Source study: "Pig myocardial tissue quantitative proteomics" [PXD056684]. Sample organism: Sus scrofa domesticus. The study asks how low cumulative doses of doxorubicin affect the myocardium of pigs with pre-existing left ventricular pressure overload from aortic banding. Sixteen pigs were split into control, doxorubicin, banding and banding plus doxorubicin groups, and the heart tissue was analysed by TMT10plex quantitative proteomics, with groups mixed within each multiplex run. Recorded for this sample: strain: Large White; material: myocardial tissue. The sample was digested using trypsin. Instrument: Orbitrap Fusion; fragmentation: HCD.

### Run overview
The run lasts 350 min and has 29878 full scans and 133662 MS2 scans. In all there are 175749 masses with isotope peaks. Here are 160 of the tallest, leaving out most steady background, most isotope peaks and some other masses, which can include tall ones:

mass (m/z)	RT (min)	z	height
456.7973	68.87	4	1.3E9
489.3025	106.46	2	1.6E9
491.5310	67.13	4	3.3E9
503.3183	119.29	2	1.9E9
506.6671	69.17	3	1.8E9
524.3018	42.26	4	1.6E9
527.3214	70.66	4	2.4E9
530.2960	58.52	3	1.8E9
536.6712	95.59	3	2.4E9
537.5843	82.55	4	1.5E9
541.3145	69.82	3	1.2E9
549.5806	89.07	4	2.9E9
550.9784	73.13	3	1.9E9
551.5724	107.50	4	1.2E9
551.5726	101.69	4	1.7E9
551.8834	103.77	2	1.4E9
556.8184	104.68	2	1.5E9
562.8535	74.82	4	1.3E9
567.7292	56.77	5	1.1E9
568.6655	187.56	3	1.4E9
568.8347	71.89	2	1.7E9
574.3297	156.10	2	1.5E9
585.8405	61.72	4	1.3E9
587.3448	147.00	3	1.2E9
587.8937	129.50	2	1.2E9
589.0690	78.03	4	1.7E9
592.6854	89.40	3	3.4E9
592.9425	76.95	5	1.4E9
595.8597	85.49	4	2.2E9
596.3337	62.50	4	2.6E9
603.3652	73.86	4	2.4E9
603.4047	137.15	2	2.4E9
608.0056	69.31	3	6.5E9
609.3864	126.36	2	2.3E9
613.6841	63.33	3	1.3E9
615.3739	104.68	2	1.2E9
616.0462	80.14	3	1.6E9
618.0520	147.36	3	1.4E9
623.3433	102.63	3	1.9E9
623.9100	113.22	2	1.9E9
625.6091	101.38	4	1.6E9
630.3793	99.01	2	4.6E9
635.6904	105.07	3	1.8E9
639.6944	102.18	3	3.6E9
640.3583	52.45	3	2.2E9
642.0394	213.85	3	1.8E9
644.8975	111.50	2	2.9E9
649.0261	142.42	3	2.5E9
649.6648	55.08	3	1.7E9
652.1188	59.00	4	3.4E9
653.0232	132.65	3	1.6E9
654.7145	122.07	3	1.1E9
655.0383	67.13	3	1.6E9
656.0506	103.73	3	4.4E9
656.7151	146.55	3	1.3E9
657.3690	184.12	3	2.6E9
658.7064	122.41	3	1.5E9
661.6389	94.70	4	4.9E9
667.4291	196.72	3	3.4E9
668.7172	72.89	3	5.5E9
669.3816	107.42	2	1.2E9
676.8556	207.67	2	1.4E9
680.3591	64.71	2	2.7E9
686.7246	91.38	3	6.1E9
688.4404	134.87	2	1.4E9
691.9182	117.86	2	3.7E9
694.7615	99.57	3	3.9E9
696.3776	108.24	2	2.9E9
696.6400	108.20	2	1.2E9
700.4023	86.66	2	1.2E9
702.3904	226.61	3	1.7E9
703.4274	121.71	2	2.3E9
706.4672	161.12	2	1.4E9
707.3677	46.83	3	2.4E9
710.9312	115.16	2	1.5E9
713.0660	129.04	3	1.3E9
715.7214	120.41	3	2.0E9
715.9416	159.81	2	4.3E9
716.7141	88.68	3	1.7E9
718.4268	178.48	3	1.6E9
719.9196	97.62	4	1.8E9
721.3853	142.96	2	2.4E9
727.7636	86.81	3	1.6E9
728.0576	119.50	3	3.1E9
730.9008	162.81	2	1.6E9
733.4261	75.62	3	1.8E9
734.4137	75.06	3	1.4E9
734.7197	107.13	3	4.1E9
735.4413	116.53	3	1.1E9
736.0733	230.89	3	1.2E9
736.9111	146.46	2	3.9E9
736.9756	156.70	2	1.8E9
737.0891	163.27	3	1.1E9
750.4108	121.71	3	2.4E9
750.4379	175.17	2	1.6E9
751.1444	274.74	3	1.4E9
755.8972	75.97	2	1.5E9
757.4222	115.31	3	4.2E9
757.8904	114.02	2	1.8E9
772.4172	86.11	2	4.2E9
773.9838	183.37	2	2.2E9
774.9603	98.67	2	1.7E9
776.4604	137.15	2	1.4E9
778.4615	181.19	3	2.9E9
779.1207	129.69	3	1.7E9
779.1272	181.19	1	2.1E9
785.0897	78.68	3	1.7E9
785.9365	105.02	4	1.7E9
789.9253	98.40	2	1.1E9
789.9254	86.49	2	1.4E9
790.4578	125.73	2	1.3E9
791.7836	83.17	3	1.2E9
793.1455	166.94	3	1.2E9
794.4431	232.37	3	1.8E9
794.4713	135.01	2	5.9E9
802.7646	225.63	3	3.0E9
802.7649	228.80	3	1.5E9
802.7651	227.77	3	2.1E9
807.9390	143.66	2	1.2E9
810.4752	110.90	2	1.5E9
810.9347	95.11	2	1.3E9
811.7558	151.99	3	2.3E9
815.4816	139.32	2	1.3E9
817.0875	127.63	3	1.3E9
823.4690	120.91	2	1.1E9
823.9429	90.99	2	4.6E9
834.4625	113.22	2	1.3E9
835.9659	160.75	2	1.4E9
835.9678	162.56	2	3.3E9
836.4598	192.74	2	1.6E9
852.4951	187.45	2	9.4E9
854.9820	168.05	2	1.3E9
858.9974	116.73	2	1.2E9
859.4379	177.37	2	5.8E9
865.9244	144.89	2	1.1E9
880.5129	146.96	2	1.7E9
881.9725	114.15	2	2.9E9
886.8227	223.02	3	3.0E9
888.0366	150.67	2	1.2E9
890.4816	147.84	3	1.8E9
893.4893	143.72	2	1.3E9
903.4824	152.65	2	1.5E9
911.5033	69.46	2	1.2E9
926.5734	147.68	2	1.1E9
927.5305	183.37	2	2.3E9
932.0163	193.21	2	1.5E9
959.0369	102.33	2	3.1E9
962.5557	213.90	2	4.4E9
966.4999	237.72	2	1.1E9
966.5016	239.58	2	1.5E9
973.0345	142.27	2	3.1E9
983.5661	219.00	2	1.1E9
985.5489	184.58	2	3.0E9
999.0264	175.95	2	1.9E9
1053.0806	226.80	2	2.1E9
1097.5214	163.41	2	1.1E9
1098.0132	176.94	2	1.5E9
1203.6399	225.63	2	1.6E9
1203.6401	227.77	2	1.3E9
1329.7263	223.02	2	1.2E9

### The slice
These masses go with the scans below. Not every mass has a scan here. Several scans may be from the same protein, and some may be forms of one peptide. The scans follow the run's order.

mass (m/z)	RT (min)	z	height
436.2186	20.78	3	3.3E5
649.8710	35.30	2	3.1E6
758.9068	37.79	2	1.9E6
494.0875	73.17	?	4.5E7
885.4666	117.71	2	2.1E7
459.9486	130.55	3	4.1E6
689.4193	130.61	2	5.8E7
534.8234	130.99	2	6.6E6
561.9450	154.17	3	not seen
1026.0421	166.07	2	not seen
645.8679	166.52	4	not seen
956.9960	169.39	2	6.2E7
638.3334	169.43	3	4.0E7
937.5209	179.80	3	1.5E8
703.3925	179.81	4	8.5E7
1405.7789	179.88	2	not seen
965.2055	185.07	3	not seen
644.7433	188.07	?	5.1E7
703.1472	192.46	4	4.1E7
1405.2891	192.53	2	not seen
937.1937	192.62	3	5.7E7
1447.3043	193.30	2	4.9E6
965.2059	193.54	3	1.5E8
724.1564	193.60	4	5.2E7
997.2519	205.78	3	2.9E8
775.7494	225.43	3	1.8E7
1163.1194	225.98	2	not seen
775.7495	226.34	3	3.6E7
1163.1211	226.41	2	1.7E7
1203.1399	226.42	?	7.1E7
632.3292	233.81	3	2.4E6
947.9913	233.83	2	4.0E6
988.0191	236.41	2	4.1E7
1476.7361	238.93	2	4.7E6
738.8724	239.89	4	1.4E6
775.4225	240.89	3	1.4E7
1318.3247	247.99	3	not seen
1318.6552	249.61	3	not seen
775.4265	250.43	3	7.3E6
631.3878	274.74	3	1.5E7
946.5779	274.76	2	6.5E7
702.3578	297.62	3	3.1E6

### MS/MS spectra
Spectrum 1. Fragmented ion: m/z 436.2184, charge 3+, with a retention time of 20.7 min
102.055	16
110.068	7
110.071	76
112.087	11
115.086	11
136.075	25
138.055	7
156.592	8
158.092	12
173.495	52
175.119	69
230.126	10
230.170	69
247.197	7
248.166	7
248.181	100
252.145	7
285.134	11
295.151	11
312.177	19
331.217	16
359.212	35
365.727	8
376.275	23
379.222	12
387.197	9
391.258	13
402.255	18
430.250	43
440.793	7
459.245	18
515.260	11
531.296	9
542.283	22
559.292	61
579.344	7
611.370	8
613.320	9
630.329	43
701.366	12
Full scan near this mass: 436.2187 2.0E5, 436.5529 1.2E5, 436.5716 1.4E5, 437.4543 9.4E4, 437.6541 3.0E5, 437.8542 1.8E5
Best hit: (tmt)-EAEAAM(ox)FHR - 0.99
Source protein: Multifunctional fusion protein (PKM, A0A8D0Y5R0)
Annotation: y1 = 175.119, y2 = 312.177, y2++ = 156.592, y3 = 459.245, y3++ = 230.126, b1 = 359.212, b2 = 430.250, b3 = 559.292, b4 = 630.329, b5 = 701.366, y1-NH3 = 158.092, y2-NH3 = 295.151, y4-CH4SO = 542.283, y5-CH4SO = 613.320, a1 = 331.217, a2 = 402.255, a3 = 531.296, int(FH) = 285.134, imm(E) = 102.055, imm(H) = 110.071, imm(R-NH3) = 112.087, tag ion = 230.170

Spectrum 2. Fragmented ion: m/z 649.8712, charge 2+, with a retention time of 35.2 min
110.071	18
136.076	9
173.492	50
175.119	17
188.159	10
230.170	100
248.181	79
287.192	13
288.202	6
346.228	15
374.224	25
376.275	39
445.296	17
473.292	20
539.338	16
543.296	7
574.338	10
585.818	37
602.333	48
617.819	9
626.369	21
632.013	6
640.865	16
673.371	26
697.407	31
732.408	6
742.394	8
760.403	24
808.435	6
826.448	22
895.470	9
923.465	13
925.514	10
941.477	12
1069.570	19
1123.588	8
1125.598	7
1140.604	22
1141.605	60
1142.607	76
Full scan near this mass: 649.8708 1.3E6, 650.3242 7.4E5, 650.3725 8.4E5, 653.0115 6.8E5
Best hit: (tmt)-GSVEASYK(tmt) - 0.99
Source protein: Multifunctional fusion protein (PKM, A0A8D0Y5R0)
Annotation: y1 = 376.275, y2 = 539.338, y3 = 626.369, y4 = 697.407, y5 = 826.448, y6 = 925.514, b1 = 287.192, b2 = 374.224, b3 = 473.292, b4 = 602.333, b5 = 673.371, b6 = 760.403, b7 = 923.465, y5-H2O = 808.435, b6-H2O = 742.394, a2 = 346.228, a3 = 445.296, a4 = 574.338, a6 = 732.408, a7 = 895.470, precursor-H2O++ = 640.865, imm(Y) = 136.076, tag ion = 230.170

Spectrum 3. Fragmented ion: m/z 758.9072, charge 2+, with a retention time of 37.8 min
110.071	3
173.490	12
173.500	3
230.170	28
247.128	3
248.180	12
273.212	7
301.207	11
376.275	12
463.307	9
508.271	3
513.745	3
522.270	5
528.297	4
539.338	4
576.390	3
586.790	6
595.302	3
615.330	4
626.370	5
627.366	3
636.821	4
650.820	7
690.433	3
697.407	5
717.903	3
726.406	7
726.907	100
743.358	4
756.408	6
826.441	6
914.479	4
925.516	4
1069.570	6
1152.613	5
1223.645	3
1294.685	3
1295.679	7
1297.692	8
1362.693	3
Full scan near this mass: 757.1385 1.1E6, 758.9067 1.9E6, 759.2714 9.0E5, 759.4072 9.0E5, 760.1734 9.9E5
Against scan 2, the neutral mass is about 218.07 Da heavier. Recurring here: that scan's y1, y2, y3, y4, y5 and y6.
Best hit: (tmt)-AM(ox)GSVEASYK(tmt) - 0.99
Source protein: Multifunctional fusion protein (PKM, A0A8D0Y5R0)
Annotation: y1 = 376.275, y2 = 539.338, y3 = 626.370, y4 = 697.407, y5 = 826.441, y6 = 925.516, y8 = 1069.570, b1 = 301.207, y9-CH4SO = 1152.613, b4-CH4SO = 528.297, b5-CH4SO = 627.366, b6-CH4SO = 756.408, b8-CH4SO = 914.479, a1 = 273.212, precursor-CH4SO++ = 726.907, tag ion = 230.170

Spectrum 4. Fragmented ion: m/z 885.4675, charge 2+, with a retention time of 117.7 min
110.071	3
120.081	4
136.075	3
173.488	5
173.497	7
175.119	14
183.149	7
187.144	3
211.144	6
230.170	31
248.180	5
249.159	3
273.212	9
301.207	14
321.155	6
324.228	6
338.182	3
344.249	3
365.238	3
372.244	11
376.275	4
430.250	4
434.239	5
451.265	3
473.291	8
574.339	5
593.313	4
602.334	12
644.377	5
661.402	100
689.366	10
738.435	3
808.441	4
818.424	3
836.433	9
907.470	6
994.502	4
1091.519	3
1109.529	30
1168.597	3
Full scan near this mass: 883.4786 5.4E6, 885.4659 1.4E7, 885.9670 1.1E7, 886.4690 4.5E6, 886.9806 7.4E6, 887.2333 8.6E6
Best hit: (tmt)-AATESFASDPILYR - 0.99
Source protein: Multifunctional fusion protein (PKM, A0A8D0Y5R0)
Annotation: y1 = 175.119, y2 = 338.182, y3 = 451.265, y5 = 661.402, y10 = 1168.597, b1 = 301.207, b2 = 372.244, b3 = 473.291, b4 = 602.334, b5 = 689.366, b6 = 836.433, b7 = 907.470, b8 = 994.502, b9 = 1109.529, y2-NH3 = 321.155, y3-NH3 = 434.239, y5-NH3 = 644.377, b6-H2O = 818.424, b9-H2O = 1091.519, a1 = 273.212, a2 = 344.249, a4 = 574.339, a6 = 808.441, int(PI-CO) = 183.149, int(PI) = 211.144, int(PIL) = 324.228, imm(F) = 120.081, imm(Y) = 136.075, tag ion = 230.170

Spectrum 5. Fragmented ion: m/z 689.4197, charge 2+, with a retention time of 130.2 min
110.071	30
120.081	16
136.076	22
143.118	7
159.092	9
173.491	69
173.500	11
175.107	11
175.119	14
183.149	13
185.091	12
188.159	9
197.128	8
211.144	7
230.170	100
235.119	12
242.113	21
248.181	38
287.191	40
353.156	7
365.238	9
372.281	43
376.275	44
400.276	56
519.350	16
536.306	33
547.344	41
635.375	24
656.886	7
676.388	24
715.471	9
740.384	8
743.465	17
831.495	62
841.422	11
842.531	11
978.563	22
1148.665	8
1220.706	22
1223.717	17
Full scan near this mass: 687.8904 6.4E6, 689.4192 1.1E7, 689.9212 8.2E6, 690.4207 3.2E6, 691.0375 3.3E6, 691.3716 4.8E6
Best hit: (tmt)-GIFPVVC(cam)K(tmt) - 0.99
Source protein: Multifunctional fusion protein (PKM, A0A8D0Y5R0)
Annotation: y1 = 376.275, y2 = 536.306, y3 = 635.375, y5 = 831.495, y6 = 978.563, b1 = 287.191, b2 = 400.276, b3 = 547.344, b5 = 743.465, b6 = 842.531, a2 = 372.281, a3 = 519.350, a5 = 715.471, int(PV) = 197.128, imm(F) = 120.081, tag ion = 230.170

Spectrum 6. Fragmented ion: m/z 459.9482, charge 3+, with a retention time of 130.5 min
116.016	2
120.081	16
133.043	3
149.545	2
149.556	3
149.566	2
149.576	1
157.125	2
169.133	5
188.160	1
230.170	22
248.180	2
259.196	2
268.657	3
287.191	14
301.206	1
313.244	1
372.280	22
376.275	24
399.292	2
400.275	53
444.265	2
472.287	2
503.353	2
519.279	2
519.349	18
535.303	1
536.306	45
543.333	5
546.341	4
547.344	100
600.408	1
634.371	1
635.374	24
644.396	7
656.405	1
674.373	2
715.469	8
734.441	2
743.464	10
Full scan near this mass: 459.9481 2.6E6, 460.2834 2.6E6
Same neutral mass as scan 5, at another charge and at about the same time. Shared peaks include that scan's b1, b2, b3, b5, y1, y2 and y3.
Best hit: (tmt)-GIFPVVC(cam)K(tmt) - 0.99
Source protein: Multifunctional fusion protein (PKM, A0A8D0Y5R0)
Annotation: y1 = 376.275, y2 = 536.306, y2++ = 268.657, y3 = 635.374, y4 = 734.441, b1 = 287.191, b2 = 400.275, b3 = 547.344, b4 = 644.396, b5 = 743.464, y2-NH3 = 519.279, a1 = 259.196, a2 = 372.280, a3 = 519.349, a5 = 715.469, imm(F) = 120.081, imm(C(cam)) = 133.043, tag ion = 230.170

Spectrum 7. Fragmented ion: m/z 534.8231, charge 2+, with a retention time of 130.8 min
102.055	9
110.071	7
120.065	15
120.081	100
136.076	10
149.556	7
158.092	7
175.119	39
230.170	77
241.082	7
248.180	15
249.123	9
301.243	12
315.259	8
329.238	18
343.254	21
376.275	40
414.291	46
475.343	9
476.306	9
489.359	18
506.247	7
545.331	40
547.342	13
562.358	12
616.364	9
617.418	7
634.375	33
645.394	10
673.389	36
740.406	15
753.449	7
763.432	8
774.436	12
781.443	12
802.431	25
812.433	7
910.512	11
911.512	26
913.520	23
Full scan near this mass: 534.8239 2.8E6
Best hit: (tmt)-VFASFIR - 0.99
Source protein: Multifunctional fusion protein (PKM, A0A8D0Y5R0)
Annotation: y1 = 175.119, y6 = 740.406, b1 = 329.238, b2 = 476.306, b3 = 547.342, b4 = 634.375, b5 = 781.443, y1-NH3 = 158.092, b4-H2O = 616.364, b5-H2O = 763.432, a1 = 301.243, a5 = 753.449, imm(F) = 120.081, tag ion = 230.170

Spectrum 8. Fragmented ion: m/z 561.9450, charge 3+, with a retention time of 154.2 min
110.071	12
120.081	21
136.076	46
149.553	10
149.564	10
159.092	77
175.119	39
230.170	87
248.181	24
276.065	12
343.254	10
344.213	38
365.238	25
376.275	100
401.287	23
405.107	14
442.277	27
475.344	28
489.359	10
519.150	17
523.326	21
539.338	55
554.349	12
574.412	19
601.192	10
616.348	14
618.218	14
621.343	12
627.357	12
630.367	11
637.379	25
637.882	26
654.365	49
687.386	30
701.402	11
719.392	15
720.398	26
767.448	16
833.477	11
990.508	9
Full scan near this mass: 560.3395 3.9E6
Best hit: C(cam)DENVLWLDYK(tmt) - 0.99
Source protein: Multifunctional fusion protein (PKM, A0A8D0Y5R0)
Annotation: y1 = 376.275, y2 = 539.338, y3 = 654.365, y4 = 767.448, b2 = 276.065, b3 = 405.107, b4 = 519.150, b5 = 618.218, b5-NH3 = 601.192, imm(Y) = 136.076, imm(W) = 159.092, tag ion = 230.170

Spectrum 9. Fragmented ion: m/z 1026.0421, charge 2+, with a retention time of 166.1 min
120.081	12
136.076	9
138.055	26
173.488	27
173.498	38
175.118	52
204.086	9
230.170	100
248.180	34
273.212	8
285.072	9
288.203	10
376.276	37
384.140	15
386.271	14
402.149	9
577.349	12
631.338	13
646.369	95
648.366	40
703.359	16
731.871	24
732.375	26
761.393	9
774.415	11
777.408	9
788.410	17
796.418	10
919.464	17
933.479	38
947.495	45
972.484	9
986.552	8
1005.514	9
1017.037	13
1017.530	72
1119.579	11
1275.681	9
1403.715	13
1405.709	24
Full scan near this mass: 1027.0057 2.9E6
Best hit: (tmt)-RFDEILEASDGIMVAR - 0.99
Source protein: Multifunctional fusion protein (PKM, A0A8D0Y5R0)
Annotation: y1 = 175.118, y6 = 646.369, y7 = 761.393, y9 = 919.464, y13 = 1403.715, b1 = 386.271, b3 = 648.366, b4 = 777.408, b10 = 1405.709, b10++ = 703.359, b11++ = 731.871, b12++ = 788.410, b3-NH3 = 631.338, b6-NH3 = 986.552, precursor-H2O++ = 1017.037, precursor-NH3++ = 1017.530, imm(F) = 120.081, tag ion = 230.170, b11++ isotope = 732.375

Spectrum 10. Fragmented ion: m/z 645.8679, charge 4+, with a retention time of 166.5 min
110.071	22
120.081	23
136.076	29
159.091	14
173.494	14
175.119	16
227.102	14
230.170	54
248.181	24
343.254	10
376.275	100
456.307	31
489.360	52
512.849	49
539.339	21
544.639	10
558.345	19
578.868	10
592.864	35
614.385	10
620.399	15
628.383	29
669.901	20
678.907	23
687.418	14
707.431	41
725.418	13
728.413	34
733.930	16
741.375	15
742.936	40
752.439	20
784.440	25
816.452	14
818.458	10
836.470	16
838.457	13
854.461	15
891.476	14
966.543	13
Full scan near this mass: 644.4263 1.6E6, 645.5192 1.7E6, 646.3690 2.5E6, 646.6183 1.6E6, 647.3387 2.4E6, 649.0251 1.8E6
Best hit: (tmt)-AGK(tmt)PVIC(cam)ATQM(ox)LESMIK(tmt) - 0.99
Source protein: Multifunctional fusion protein (PKM, A0A8D0Y5R0)
Annotation: y1 = 376.275, y2 = 489.360, y3 = 620.399, y4 = 707.431, y5 = 836.470, b5++ = 456.307, b6++ = 512.849, b7++ = 592.864, b8++ = 628.383, b9++ = 678.907, b10++ = 742.936, b11++ = 816.452, y5-H2O = 818.458, b9-H2O++ = 669.901, b10-H2O++ = 733.930, tag ion = 230.170
Further peaks fit a co-eluting peptide: (tmt)-VAGTPELSVEWYK(tmt) (3+, m/z 646.36): y2 = 539.339, b4 = 558.345, y3 = 725.418, b6 = 784.440, y4 = 854.461

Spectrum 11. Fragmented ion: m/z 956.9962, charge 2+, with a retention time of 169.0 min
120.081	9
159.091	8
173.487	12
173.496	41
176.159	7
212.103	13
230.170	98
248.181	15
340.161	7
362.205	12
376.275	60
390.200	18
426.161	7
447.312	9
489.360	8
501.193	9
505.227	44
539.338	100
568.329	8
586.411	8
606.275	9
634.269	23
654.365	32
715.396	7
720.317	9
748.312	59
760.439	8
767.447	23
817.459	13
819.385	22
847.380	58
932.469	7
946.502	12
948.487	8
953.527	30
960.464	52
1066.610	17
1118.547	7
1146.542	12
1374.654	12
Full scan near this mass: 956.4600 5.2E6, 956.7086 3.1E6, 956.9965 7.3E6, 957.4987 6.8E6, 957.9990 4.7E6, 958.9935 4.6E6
Relative to scan 8, this peptide measures about 229.16 Da heavier. Recurring here: that scan's y1, y2, y3 and y4. Shifted by that mass: that scan's b2 to 505.227, b3 to 634.269, b4 to 748.312, b5 to 847.380.
Best hit: (tmt)-C(cam)DENVLWLDYK(tmt) - 0.99
Source protein: Multifunctional fusion protein (PKM, A0A8D0Y5R0)
Annotation: y1 = 376.275, y2 = 539.338, y3 = 654.365, y4 = 767.447, y5 = 953.527, y6 = 1066.610, b1 = 390.200, b2 = 505.227, b3 = 634.269, b4 = 748.312, b5 = 847.380, b6 = 960.464, b7 = 1146.542, b9 = 1374.654, a1 = 362.205, a3 = 606.275, a4 = 720.317, a5 = 819.385, a6 = 932.469, a7 = 1118.547, precursor-NH3++ = 948.487, imm(W) = 159.091, tag ion = 230.170

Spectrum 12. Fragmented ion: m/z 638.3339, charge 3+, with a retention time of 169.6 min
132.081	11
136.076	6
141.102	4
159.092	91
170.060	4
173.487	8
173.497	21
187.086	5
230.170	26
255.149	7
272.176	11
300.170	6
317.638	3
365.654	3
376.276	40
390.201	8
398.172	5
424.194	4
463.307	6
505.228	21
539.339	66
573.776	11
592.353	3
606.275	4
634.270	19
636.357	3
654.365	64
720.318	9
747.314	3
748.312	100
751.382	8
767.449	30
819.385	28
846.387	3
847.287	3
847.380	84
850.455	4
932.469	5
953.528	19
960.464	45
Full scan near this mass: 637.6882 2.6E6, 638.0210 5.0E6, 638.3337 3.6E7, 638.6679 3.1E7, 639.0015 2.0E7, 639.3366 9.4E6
Same neutral mass as scan 11, at another charge. Shared peaks include scan 11's b4, b5, b6, y1, y2, y3, y4 and y5.
Best hit: (tmt)-C(cam)DENVLWLDYK(tmt) - 0.99
Source protein: Multifunctional fusion protein (PKM, A0A8D0Y5R0)
Annotation: y1 = 376.276, y2 = 539.339, y3 = 654.365, y4 = 767.449, y5 = 953.528, b1 = 390.201, b2 = 505.228, b3 = 634.270, b4 = 748.312, b5 = 847.380, b6 = 960.464, y3-H2O = 636.357, a3 = 606.275, a4 = 720.318, a5 = 819.385, a6 = 932.469, int(LW-CO) = 272.176, int(LW) = 300.170, imm(Y) = 136.076, imm(W) = 159.092, tag ion = 230.170

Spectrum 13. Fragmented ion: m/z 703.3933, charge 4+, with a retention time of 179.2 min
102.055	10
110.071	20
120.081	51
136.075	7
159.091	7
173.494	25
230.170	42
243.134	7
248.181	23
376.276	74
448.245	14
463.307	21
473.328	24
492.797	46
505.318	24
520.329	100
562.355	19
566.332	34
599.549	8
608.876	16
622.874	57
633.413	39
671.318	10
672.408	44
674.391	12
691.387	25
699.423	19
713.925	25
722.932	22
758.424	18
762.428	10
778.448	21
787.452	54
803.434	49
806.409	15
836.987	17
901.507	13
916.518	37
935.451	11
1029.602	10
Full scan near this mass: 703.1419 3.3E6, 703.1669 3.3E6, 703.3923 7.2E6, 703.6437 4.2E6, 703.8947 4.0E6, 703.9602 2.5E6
Best hit: (tmt)-QK(tmt)GPDFLVTEVEN(deam)GGFLGSK(tmt) - 0.90
Source protein: Multifunctional fusion protein (PKM, A0A8D0Y5R0)
Annotation: y1 = 376.276, y2 = 463.307, y3 = 520.329, y4 = 633.413, b5++ = 492.797, b6++ = 566.332, b7++ = 622.874, b8++ = 672.408, b9++ = 722.932, b10++ = 787.452, b11++ = 836.987, b12++ = 901.507, b9-H2O++ = 713.925, b10-H2O++ = 778.448, imm(E) = 102.055, imm(F) = 120.081, tag ion = 230.170

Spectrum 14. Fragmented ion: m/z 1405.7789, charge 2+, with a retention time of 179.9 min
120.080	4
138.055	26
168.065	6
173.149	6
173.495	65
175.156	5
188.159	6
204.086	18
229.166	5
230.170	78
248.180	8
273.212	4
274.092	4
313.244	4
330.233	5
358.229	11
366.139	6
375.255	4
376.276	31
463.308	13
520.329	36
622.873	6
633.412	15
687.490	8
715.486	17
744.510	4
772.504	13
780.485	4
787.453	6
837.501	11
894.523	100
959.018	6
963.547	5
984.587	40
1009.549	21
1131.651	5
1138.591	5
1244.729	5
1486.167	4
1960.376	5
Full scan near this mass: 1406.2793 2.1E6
Same neutral mass as scan 13, in a different charge state. Recurring here: scan 13's b10++, y1, y2, y3 and y4.
Best hit: (tmt)-QK(tmt)GPDFLVTEVEN(deam)GGFLGSK(tmt) - 0.99
Source protein: Multifunctional fusion protein (PKM, A0A8D0Y5R0)
Annotation: y1 = 376.276, y2 = 463.308, y3 = 520.329, y4 = 633.412, y5 = 780.485, y6 = 837.501, y7 = 894.523, y8 = 1009.549, y9 = 1138.591, b1 = 358.229, b2 = 715.486, b3 = 772.504, b5 = 984.587, b6 = 1131.651, b7 = 1244.729, b10++ = 787.453, b13++ = 959.018, a1 = 330.233, a2 = 687.490, a3 = 744.510, imm(F) = 120.080, tag ion = 230.170

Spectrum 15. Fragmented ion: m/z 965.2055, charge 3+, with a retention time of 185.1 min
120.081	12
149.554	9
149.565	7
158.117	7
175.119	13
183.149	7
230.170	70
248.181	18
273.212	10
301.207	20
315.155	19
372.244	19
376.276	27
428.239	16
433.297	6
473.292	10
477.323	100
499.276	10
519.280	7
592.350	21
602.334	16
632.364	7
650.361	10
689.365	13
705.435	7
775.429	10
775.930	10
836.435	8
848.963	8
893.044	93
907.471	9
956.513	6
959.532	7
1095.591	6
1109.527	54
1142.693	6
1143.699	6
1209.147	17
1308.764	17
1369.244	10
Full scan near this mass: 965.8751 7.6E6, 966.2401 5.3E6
Relative to scan 4, the neutral mass is about 1123.67 Da heavier. Recurring here: that scan's b1, b2, b3, b4, b5, b6, b7 and b9.
Best hit: (tmt)-AATESFASDPILYRPVAVALDTK(tmt) - 0.99
Source protein: Multifunctional fusion protein (PKM, A0A8D0Y5R0)
Annotation: y1 = 376.276, y2 = 477.323, y3 = 592.350, y4 = 705.435, y9 = 1142.693, y14++ = 893.044, b1 = 301.207, b2 = 372.244, b3 = 473.292, b4 = 602.334, b5 = 689.365, b6 = 836.435, b7 = 907.471, b9 = 1109.527, b21++ = 1209.147, a1 = 273.212, precursor-NH3+++ = 959.532, imm(F) = 120.081, tag ion = 230.170, y9 isotope = 1143.699

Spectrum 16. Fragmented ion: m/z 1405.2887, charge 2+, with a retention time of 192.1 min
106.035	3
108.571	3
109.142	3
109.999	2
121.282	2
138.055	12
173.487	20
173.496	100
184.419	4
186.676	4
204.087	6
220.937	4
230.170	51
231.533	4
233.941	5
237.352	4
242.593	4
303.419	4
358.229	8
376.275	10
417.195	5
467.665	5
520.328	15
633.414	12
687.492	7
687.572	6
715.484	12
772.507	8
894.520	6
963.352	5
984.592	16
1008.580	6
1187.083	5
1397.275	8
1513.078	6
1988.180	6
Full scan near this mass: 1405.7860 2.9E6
Against scan 14, this peptide measures about 0.98 Da lighter. Shared peaks include that scan's b1, b2, b3, b5, y1, y3, y4 and y7. Moved by the same mass: that scan's y8 to 1008.580.
Best hit: (tmt)-QK(tmt)GPDFLVTEVENGGFLGSK(tmt) - 0.90
Source protein: Multifunctional fusion protein (PKM, A0A8D0Y5R0)
Annotation: y1 = 376.275, y3 = 520.328, y4 = 633.414, y7 = 894.520, y8 = 1008.580, b1 = 358.229, b2 = 715.484, b3 = 772.507, b5 = 984.592, a2 = 687.492, tag ion = 230.170

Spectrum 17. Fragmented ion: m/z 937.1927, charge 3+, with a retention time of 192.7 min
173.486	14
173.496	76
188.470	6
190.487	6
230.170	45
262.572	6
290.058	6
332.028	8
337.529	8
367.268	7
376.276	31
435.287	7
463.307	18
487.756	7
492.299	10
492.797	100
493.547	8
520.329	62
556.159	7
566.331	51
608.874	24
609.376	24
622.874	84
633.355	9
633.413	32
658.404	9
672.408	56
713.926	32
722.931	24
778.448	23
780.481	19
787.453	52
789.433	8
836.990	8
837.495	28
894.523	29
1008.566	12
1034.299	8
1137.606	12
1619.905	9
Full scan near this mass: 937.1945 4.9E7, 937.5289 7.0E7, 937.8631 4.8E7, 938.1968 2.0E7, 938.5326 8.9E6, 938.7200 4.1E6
Same neutral mass as scan 16, at another charge. Recurring here: that scan's y1, y3, y4, y7 and y8.
Best hit: (tmt)-QK(tmt)GPDFLVTEVENGGFLGSK(tmt) - 0.99
Source protein: Multifunctional fusion protein (PKM, A0A8D0Y5R0)
Annotation: y1 = 376.276, y2 = 463.307, y3 = 520.329, y4 = 633.413, y5 = 780.481, y6 = 837.495, y7 = 894.523, y8 = 1008.566, y9 = 1137.606, b4++ = 435.287, b5++ = 492.797, b6++ = 566.331, b7++ = 622.874, b8++ = 672.408, b9++ = 722.931, b10++ = 787.453, b11++ = 836.990, b9-H2O++ = 713.926, b10-H2O++ = 778.448, tag ion = 230.170

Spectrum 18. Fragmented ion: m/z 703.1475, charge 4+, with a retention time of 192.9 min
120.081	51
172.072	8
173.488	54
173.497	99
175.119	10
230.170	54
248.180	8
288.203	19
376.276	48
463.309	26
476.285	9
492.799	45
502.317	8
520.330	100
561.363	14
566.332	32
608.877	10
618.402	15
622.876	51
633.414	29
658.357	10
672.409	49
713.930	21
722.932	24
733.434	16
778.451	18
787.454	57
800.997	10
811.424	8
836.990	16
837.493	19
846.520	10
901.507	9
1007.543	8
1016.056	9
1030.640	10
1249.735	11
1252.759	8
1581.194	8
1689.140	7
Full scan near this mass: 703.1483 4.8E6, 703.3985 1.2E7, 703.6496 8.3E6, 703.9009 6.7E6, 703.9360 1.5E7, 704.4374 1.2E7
Same neutral mass as scan 16, at another charge. Shared peaks include scan 16's y1, y3 and y4.
Best hit: (tmt)-QK(tmt)GPDFLVTEVENGGFLGSK(tmt) - 0.99
Source protein: Multifunctional fusion protein (PKM, A0A8D0Y5R0)
Annotation: y1 = 376.276, y2 = 463.309, y3 = 520.330, y4 = 633.414, b5++ = 492.799, b6++ = 566.332, b7++ = 622.876, b8++ = 672.409, b9++ = 722.932, b10++ = 787.454, b11++ = 836.990, b12++ = 901.507, y3-H2O = 502.317, b9-H2O++ = 713.930, b10-H2O++ = 778.451, int(NG) = 172.072, imm(F) = 120.081, tag ion = 230.170, b11++ isotope = 837.493
Further peaks fit a co-eluting peptide: (tmt)-FALLDLEK(tmt) (2+, m/z 703.94): b3 = 561.363, y3 = 618.402, y4 = 733.434, y5 = 846.520, y7 = 1030.640

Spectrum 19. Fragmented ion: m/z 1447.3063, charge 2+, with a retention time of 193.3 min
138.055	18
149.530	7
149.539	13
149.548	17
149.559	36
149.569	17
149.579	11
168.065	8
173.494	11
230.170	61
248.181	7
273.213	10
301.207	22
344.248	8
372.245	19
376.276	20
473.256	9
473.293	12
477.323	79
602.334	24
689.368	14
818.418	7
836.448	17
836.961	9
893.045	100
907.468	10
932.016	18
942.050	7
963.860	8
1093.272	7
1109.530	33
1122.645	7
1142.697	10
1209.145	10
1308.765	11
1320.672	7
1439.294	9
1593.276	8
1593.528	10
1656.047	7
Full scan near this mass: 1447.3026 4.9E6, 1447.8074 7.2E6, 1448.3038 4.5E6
The same neutral mass as scan 15, in a different charge state, but 8 min later. Recurring here: scan 15's b5, b7, b9, b21++, y1, y2, y9 and y14++.
Best hit: (tmt)-AATESFASDPILYRPVAVALDTK(tmt) - 0.99
Source protein: Multifunctional fusion protein (PKM, A0A8D0Y5R0)
Annotation: y1 = 376.276, y2 = 477.323, y9 = 1142.697, y14++ = 893.045, b1 = 301.207, b2 = 372.245, b3 = 473.293, b4 = 602.334, b5 = 689.368, b7 = 907.468, b9 = 1109.530, b21++ = 1209.145, y15-NH3++ = 942.050, b6-H2O = 818.418, a1 = 273.213, a2 = 344.248, tag ion = 230.170

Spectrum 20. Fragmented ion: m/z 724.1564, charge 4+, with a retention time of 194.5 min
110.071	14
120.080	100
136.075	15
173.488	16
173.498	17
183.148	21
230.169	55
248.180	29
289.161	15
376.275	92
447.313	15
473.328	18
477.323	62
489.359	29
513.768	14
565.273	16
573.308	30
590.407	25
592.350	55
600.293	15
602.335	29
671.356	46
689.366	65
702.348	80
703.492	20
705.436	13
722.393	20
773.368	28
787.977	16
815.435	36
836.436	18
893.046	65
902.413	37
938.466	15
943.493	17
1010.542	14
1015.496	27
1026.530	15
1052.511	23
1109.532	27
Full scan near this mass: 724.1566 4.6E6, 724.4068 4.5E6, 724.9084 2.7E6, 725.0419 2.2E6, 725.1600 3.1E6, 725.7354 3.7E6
Same neutral mass as scan 19, at another charge. Recurring here: scan 19's b4, b5, b9, y1, y2 and y14++.
Best hit: (tmt)-AATESFASDPILYRPVAVALDTK(tmt) - 0.90
Source protein: Multifunctional fusion protein (PKM, A0A8D0Y5R0)
Annotation: y1 = 376.275, y2 = 477.323, y3 = 592.350, y4 = 705.436, y12++ = 787.977, y14++ = 893.046, b4 = 602.335, b5 = 689.366, b6 = 836.436, b9 = 1109.532, b5-H2O = 671.356, imm(F) = 120.080, imm(Y) = 136.075, tag ion = 230.169

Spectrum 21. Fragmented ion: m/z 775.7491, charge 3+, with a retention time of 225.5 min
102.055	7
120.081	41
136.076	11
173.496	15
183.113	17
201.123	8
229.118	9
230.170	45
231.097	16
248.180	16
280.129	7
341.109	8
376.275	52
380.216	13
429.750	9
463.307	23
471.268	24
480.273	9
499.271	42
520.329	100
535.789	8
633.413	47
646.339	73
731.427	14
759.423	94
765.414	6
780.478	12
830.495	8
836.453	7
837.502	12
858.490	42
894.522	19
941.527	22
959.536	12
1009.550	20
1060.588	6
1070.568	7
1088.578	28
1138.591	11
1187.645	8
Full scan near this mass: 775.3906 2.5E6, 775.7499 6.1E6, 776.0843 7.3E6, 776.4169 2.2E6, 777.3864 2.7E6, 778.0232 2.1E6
Compared with scan 14, this peptide measures about 485.32 Da lighter. Shared peaks include that scan's y2, y3, y4, y5, y6, y7, y8 and y9. Moved by the same mass: that scan's b5 to 499.271 (b3 here), b6 to 646.339 (b4 here), b7 to 759.423 (b5 here).
Best hit: (tmt)-GPDFLVTEVEN(deam)GGFLGSK(tmt) - 0.99
Source protein: Multifunctional fusion protein (PKM, A0A8D0Y5R0)
Annotation: y1 = 376.275, y2 = 463.307, y3 = 520.329, y4 = 633.413, y5 = 780.478, y6 = 837.502, y7 = 894.522, y8 = 1009.550, y9 = 1138.591, b3 = 499.271, b4 = 646.339, b5 = 759.423, b6 = 858.490, b7 = 959.536, b8 = 1088.578, b9 = 1187.645, b7-H2O = 941.527, b8-H2O = 1070.568, a5 = 731.427, a6 = 830.495, a8 = 1060.588, int(VT-H2O) = 183.113, int(VT) = 201.123, int(EV) = 229.118, int(TE) = 231.097, imm(E) = 102.055, imm(F) = 120.081, tag ion = 230.170

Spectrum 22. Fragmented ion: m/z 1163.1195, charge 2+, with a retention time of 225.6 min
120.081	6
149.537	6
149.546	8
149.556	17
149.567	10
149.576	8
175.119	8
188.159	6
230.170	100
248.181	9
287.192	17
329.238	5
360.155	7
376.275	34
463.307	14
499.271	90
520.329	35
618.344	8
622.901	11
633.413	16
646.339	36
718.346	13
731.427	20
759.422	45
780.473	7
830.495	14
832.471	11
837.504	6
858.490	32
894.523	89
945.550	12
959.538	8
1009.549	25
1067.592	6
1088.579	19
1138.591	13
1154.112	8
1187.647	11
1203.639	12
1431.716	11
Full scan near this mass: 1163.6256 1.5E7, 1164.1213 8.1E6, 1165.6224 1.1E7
Same neutral mass as scan 21, at another charge and at about the same time. The peaks in common include that scan's y2, y3, y4, y5, y6, y7, y8 and y9.
Best hit: (tmt)-GPDFLVTEVEN(deam)GGFLGSK(tmt) - 0.99
Source protein: Multifunctional fusion protein (PKM, A0A8D0Y5R0)
Annotation: y1 = 376.275, y2 = 463.307, y3 = 520.329, y4 = 633.413, y5 = 780.473, y6 = 837.504, y7 = 894.523, y8 = 1009.549, y9 = 1138.591, b1 = 287.192, b3 = 499.271, b4 = 646.339, b5 = 759.422, b6 = 858.490, b7 = 959.538, b8 = 1088.579, b9 = 1187.647, b11 = 1431.716, a4 = 618.344, a5 = 731.427, a6 = 830.495, precursor-H2O++ = 1154.112, int(PDF) = 360.155, imm(F) = 120.081, tag ion = 230.170

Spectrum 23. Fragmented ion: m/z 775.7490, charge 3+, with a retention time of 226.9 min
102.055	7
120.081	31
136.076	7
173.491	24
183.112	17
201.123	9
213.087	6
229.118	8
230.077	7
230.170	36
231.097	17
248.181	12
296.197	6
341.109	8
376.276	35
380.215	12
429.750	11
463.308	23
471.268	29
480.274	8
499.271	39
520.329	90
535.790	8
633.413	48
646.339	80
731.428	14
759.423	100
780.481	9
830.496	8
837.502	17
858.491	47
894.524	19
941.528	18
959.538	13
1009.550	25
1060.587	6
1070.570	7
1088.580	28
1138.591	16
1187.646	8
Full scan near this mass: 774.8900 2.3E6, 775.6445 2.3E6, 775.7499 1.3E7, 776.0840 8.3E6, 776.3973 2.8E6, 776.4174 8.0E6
Same precursor as scan 21. Recurring here: that scan's y2, y3, y4, y5, y6, y7, y8 and y9.
Best hit: (tmt)-GPDFLVTEVEN(deam)GGFLGSK(tmt) - 0.99
Source protein: Multifunctional fusion protein (PKM, A0A8D0Y5R0)
Annotation: y1 = 376.276, y2 = 463.308, y3 = 520.329, y4 = 633.413, y5 = 780.481, y6 = 837.502, y7 = 894.524, y8 = 1009.550, y9 = 1138.591, b3 = 499.271, b4 = 646.339, b5 = 759.423, b6 = 858.491, b7 = 959.538, b8 = 1088.580, b9 = 1187.646, b7-H2O = 941.528, b8-H2O = 1070.570, a5 = 731.428, a6 = 830.496, a8 = 1060.587, int(VT-H2O) = 183.112, int(VT) = 201.123, int(PD) = 213.087, int(EV) = 229.118, int(N(deam)GG) = 230.077, int(TE) = 231.097, imm(E) = 102.055, imm(F) = 120.081, tag ion = 230.170

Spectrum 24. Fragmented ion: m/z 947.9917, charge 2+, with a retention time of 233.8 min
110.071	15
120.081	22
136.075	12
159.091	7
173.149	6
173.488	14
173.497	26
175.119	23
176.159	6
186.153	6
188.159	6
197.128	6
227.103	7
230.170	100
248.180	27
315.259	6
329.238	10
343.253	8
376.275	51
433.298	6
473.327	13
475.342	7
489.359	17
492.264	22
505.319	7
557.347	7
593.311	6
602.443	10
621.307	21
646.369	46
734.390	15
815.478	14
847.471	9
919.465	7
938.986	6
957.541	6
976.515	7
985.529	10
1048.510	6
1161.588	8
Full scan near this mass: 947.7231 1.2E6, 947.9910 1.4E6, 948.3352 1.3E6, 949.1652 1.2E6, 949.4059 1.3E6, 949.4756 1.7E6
Relative to scan 9, the neutral mass is about 156.10 Da lighter. Recurring here: scan 9's y1, y6 and y9. Moved by the same mass: that scan's b3 to 492.264 (b2 here), b4 to 621.307 (b3 here).
Best hit: (tmt)-FDEILEASDGIMVAR - 0.99
Source protein: Multifunctional fusion protein (PKM, A0A8D0Y5R0)
Annotation: y1 = 175.119, y6 = 646.369, y9 = 919.465, y10 = 1048.510, y11 = 1161.588, b2 = 492.264, b3 = 621.307, b4 = 734.390, b5 = 847.471, b6 = 976.515, a3 = 593.311, precursor-H2O++ = 938.986, imm(F) = 120.081, tag ion = 230.170

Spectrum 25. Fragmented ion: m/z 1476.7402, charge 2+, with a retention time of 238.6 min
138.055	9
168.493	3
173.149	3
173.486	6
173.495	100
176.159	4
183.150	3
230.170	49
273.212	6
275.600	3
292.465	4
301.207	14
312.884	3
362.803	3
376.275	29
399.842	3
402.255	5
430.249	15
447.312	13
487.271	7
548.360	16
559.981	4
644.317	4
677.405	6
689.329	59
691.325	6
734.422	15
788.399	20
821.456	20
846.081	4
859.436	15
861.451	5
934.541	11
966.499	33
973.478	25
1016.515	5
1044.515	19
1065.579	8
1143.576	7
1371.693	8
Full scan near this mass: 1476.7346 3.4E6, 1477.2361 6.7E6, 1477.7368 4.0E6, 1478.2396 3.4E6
Best hit: (tmt)-AEGSDVANAVLDGADC(cam)IMLSGETAK(tmt) - 0.99
Source protein: Multifunctional fusion protein (PKM, A0A8D0Y5R0)
Annotation: y1 = 376.275, y2 = 447.312, y3 = 548.360, y4 = 677.405, y5 = 734.422, y6 = 821.456, y7 = 934.541, y8 = 1065.579, b1 = 301.207, b2 = 430.249, b3 = 487.271, b5 = 689.329, b6 = 788.399, b7 = 859.436, b8 = 973.478, b9 = 1044.515, b10 = 1143.576, b12 = 1371.693, a1 = 273.212, a2 = 402.255, a9 = 1016.515, tag ion = 230.170

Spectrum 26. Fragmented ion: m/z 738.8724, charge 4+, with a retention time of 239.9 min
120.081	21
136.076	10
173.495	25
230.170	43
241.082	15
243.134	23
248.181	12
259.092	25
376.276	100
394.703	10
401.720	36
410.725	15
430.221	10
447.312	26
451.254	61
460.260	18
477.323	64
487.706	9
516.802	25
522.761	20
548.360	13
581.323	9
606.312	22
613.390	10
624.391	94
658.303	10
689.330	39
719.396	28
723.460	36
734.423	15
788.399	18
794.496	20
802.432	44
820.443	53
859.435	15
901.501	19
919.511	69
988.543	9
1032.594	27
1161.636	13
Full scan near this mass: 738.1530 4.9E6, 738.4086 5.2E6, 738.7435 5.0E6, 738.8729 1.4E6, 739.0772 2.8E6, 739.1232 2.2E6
Same neutral mass as scan 25, in a different charge state. Recurring here: that scan's b5, b6, b7, y1, y2, y3 and y5.
Best hit: (tmt)-AEGSDVANAVLDGADC(cam)IMLSGETAK(tmt) - 0.90
Source protein: Multifunctional fusion protein (PKM, A0A8D0Y5R0)
Annotation: y1 = 376.276, y2 = 447.312, y3 = 548.360, y5 = 734.423, b5 = 689.330, b6 = 788.399, b7 = 859.435, y9-NH3 = 1161.636, y9-NH3++ = 581.323, tag ion = 230.170

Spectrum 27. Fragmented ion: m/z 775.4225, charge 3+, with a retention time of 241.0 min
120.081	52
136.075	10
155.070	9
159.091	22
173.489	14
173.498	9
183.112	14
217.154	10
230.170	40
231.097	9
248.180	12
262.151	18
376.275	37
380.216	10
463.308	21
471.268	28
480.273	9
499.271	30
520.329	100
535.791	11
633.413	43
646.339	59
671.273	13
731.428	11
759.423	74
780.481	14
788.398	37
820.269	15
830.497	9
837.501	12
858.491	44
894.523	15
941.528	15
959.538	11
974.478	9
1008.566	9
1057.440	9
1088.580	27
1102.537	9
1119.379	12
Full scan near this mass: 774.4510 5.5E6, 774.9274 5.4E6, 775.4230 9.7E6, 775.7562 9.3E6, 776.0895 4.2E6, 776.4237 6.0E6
Compared with scan 22, the neutral mass is about 0.98 Da lighter. Recurring here: that scan's b8, y1, y2, y3, y4, y5, y6 and y7. Moved by the same mass: scan 22's y8 to 1008.566.
Best hit: (tmt)-GPDFLVTEVENGGFLGSK(tmt) - 0.99
Source protein: Multifunctional fusion protein (PKM, A0A8D0Y5R0)
Annotation: y1 = 376.275, y2 = 463.308, y3 = 520.329, y4 = 633.413, y5 = 780.481, y6 = 837.501, y7 = 894.523, y8 = 1008.566, b3 = 499.271, b4 = 646.339, b5 = 759.423, b6 = 858.491, b7 = 959.538, b8 = 1088.580, b7-H2O = 941.528, a5 = 731.428, a6 = 830.497, int(TE) = 231.097, imm(F) = 120.081, tag ion = 230.170

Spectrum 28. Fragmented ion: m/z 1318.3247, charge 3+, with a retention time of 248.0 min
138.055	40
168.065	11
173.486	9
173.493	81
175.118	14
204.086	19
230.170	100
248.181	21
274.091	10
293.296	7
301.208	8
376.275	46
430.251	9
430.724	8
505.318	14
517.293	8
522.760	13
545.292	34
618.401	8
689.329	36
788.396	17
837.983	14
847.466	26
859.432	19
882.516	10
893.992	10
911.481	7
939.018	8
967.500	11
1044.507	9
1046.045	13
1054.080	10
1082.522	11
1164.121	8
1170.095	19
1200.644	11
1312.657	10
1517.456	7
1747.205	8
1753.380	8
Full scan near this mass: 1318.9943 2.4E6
Against scan 25, this peptide measures about 1000.49 Da heavier. Recurring here: that scan's b1, b2, b5, b6, b7 and b9.
Best hit: (tmt)-AEGSDVANAVLDGADC(cam)IMLSGETAK(tmt)GDYPLEAVR - 0.90
Source protein: Multifunctional fusion protein (PKM, A0A8D0Y5R0)
Annotation: y1 = 175.118, y7 = 847.466, y15++ = 911.481, y19++ = 1170.095, b1 = 301.208, b2 = 430.251, b5 = 689.329, b6 = 788.396, b7 = 859.432, b9 = 1044.507, precursor-NH3+++ = 1312.657, tag ion = 230.170

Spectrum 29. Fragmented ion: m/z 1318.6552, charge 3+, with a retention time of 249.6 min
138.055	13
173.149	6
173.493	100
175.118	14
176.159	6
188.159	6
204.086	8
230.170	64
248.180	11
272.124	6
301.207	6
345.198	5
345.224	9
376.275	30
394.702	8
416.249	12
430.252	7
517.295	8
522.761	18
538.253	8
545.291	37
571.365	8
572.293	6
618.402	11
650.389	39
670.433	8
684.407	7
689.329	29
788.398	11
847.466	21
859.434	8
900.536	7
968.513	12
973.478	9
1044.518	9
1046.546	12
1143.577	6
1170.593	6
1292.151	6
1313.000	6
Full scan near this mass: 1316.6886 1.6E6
Best hit: no reliable match

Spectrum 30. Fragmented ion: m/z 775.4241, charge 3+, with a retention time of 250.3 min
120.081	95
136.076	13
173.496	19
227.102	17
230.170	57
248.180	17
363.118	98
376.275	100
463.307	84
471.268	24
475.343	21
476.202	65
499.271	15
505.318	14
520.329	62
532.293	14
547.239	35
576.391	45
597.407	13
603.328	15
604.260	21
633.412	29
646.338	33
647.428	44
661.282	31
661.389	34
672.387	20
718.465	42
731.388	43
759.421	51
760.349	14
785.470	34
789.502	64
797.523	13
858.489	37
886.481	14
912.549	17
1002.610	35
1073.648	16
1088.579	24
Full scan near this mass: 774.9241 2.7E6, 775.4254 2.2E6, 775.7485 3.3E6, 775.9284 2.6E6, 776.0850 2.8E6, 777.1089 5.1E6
The same precursor as scan 27, but 9 min later. Recurring here: that scan's b4, b5, b6, b8, y1, y2, y3 and y4.
Best hit: (tmt)-GPDFLVTEVENGGFLGSK(tmt) - 0.99
Source protein: Multifunctional fusion protein (PKM, A0A8D0Y5R0)
Annotation: y1 = 376.275, y2 = 463.307, y3 = 520.329, y4 = 633.412, b3 = 499.271, b4 = 646.338, b5 = 759.421, b6 = 858.489, b8 = 1088.579, imm(F) = 120.081, tag ion = 230.170

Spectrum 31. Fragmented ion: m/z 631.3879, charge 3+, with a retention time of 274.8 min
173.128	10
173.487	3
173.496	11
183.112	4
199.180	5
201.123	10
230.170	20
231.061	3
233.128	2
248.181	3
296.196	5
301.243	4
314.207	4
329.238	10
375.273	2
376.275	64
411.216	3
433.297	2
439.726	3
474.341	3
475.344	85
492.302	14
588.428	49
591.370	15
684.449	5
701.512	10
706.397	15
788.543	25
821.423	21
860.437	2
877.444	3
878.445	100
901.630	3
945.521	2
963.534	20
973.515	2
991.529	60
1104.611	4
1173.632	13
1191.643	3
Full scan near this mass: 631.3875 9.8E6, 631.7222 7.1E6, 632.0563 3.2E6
Best hit: (tmt)-VYVDDGLISLLVK(tmt) - 0.99
Source protein: Multifunctional fusion protein (PKM, A0A8D0Y5R0)
Annotation: y1 = 376.275, y2 = 475.344, y3 = 588.428, y4 = 701.512, y5 = 788.543, y6 = 901.630, b1 = 329.238, b2 = 492.302, b3 = 591.370, b4 = 706.397, b5 = 821.423, b6 = 878.445, b7 = 991.529, b8 = 1104.611, b9 = 1191.643, b6-H2O = 860.437, b7-H2O = 973.515, b9-H2O = 1173.632, a1 = 301.243, a7 = 963.534, int(IS-CO) = 173.128, int(IS-H2O) = 183.112, int(IS) = 201.123, int(DD) = 231.061, int(LIS-H2O) = 296.196, int(LIS) = 314.207, tag ion = 230.170

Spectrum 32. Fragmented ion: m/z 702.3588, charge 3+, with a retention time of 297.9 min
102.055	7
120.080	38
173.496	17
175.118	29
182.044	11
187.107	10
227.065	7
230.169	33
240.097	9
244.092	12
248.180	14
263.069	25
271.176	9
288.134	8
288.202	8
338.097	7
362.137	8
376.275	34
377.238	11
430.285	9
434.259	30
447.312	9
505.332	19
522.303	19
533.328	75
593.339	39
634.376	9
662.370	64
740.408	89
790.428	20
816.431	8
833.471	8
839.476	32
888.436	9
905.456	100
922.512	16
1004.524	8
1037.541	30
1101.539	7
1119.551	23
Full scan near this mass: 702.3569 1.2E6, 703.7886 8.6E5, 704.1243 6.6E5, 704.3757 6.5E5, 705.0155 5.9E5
Best hit: (tmt)-FGVEQDVDM(ox)VFASFIR - 0.99
Source protein: Multifunctional fusion protein (PKM, A0A8D0Y5R0)
Annotation: y1 = 175.118, y2 = 288.202, y4 = 522.303, y5 = 593.339, y6 = 740.408, y7 = 839.476, y9 = 1101.539, b1 = 377.238, b2 = 434.259, b3 = 533.328, b4 = 662.370, b5 = 790.428, b6 = 905.456, b7 = 1004.524, b8 = 1119.551, y2-NH3 = 271.176, y8-CH4SO = 922.512, y9-CH4SO = 1037.541, b6-NH3 = 888.436, a3 = 505.332, a4 = 634.376, int(QD) = 244.092, int(DM(ox)) = 263.069, int(VDM(ox)) = 362.137, imm(E) = 102.055, imm(F) = 120.080, tag ion = 230.169

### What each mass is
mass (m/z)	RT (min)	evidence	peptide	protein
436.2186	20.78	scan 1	(tmt)-EAEAAM(ox)FHR	PKM
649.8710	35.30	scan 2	(tmt)-GSVEASYK(tmt)	PKM
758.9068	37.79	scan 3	(tmt)-AM(ox)GSVEASYK(tmt)	PKM
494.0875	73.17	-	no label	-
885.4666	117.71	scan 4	(tmt)-AATESFASDPILYR	PKM
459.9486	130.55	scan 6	(tmt)-GIFPVVC(cam)K(tmt)	PKM
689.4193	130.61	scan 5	(tmt)-GIFPVVC(cam)K(tmt)	PKM
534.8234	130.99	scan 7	(tmt)-VFASFIR	PKM
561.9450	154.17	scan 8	C(cam)DENVLWLDYK(tmt)	PKM
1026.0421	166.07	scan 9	(tmt)-RFDEILEASDGIMVAR	PKM
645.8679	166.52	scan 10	(tmt)-AGK(tmt)PVIC(cam)ATQM(ox)LESMIK(tmt)	PKM
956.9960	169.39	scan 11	(tmt)-C(cam)DENVLWLDYK(tmt)	PKM
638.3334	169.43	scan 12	(tmt)-C(cam)DENVLWLDYK(tmt)	PKM
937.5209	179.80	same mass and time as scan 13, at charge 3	(tmt)-QK(tmt)GPDFLVTEVEN(deam)GGFLGSK(tmt)	PKM
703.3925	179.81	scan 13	(tmt)-QK(tmt)GPDFLVTEVEN(deam)GGFLGSK(tmt)	PKM
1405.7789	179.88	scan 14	(tmt)-QK(tmt)GPDFLVTEVEN(deam)GGFLGSK(tmt)	PKM
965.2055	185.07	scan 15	(tmt)-AATESFASDPILYRPVAVALDTK(tmt)	PKM
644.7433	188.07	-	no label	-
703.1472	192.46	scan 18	(tmt)-QK(tmt)GPDFLVTEVENGGFLGSK(tmt)	PKM
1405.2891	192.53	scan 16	(tmt)-QK(tmt)GPDFLVTEVENGGFLGSK(tmt)	PKM
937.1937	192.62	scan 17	(tmt)-QK(tmt)GPDFLVTEVENGGFLGSK(tmt)	PKM
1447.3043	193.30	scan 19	(tmt)-AATESFASDPILYRPVAVALDTK(tmt)	PKM
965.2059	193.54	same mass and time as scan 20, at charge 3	(tmt)-AATESFASDPILYRPVAVALDTK(tmt)	PKM
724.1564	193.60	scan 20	(tmt)-AATESFASDPILYRPVAVALDTK(tmt)	PKM
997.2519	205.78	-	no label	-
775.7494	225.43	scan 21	(tmt)-GPDFLVTEVEN(deam)GGFLGSK(tmt)	PKM
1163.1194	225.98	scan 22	(tmt)-GPDFLVTEVEN(deam)GGFLGSK(tmt)	PKM
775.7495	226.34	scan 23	(tmt)-GPDFLVTEVEN(deam)GGFLGSK(tmt)	PKM
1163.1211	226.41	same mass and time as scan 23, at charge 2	(tmt)-GPDFLVTEVEN(deam)GGFLGSK(tmt)	PKM
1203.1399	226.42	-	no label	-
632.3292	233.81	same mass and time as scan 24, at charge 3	(tmt)-FDEILEASDGIMVAR	PKM
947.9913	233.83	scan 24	(tmt)-FDEILEASDGIMVAR	PKM
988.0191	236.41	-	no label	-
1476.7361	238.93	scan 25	(tmt)-AEGSDVANAVLDGADC(cam)IMLSGETAK(tmt)	PKM
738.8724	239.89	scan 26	(tmt)-AEGSDVANAVLDGADC(cam)IMLSGETAK(tmt)	PKM
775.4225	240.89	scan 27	(tmt)-GPDFLVTEVENGGFLGSK(tmt)	PKM
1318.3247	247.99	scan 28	(tmt)-AEGSDVANAVLDGADC(cam)IMLSGETAK(tmt)GDYPLEAVR	PKM
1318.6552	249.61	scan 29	no label	-
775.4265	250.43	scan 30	(tmt)-GPDFLVTEVENGGFLGSK(tmt)	PKM
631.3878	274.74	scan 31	(tmt)-VYVDDGLISLLVK(tmt)	PKM
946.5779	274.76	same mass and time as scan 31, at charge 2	(tmt)-VYVDDGLISLLVK(tmt)	PKM
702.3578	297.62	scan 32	(tmt)-FGVEQDVDM(ox)VFASFIR	PKM

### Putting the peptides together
- Scans 1, 2, 3, 4, 5, 6, 7, 8, 9, 10, 11, 12, 13, 14, 15, 16, 17, 18, 19, 20, 21, 22, 23, 24, 25, 26, 27, 28, 30, 31 and 32: 17 peptides of Multifunctional fusion protein (PKM, A0A8D0Y5R0). These scans cover residues 699-721, 758-768, 780-812, 837-852, 885-900, 926-942, 949-982, 990-998, 1019-1028 and 1074-1081 of its 1137 residues.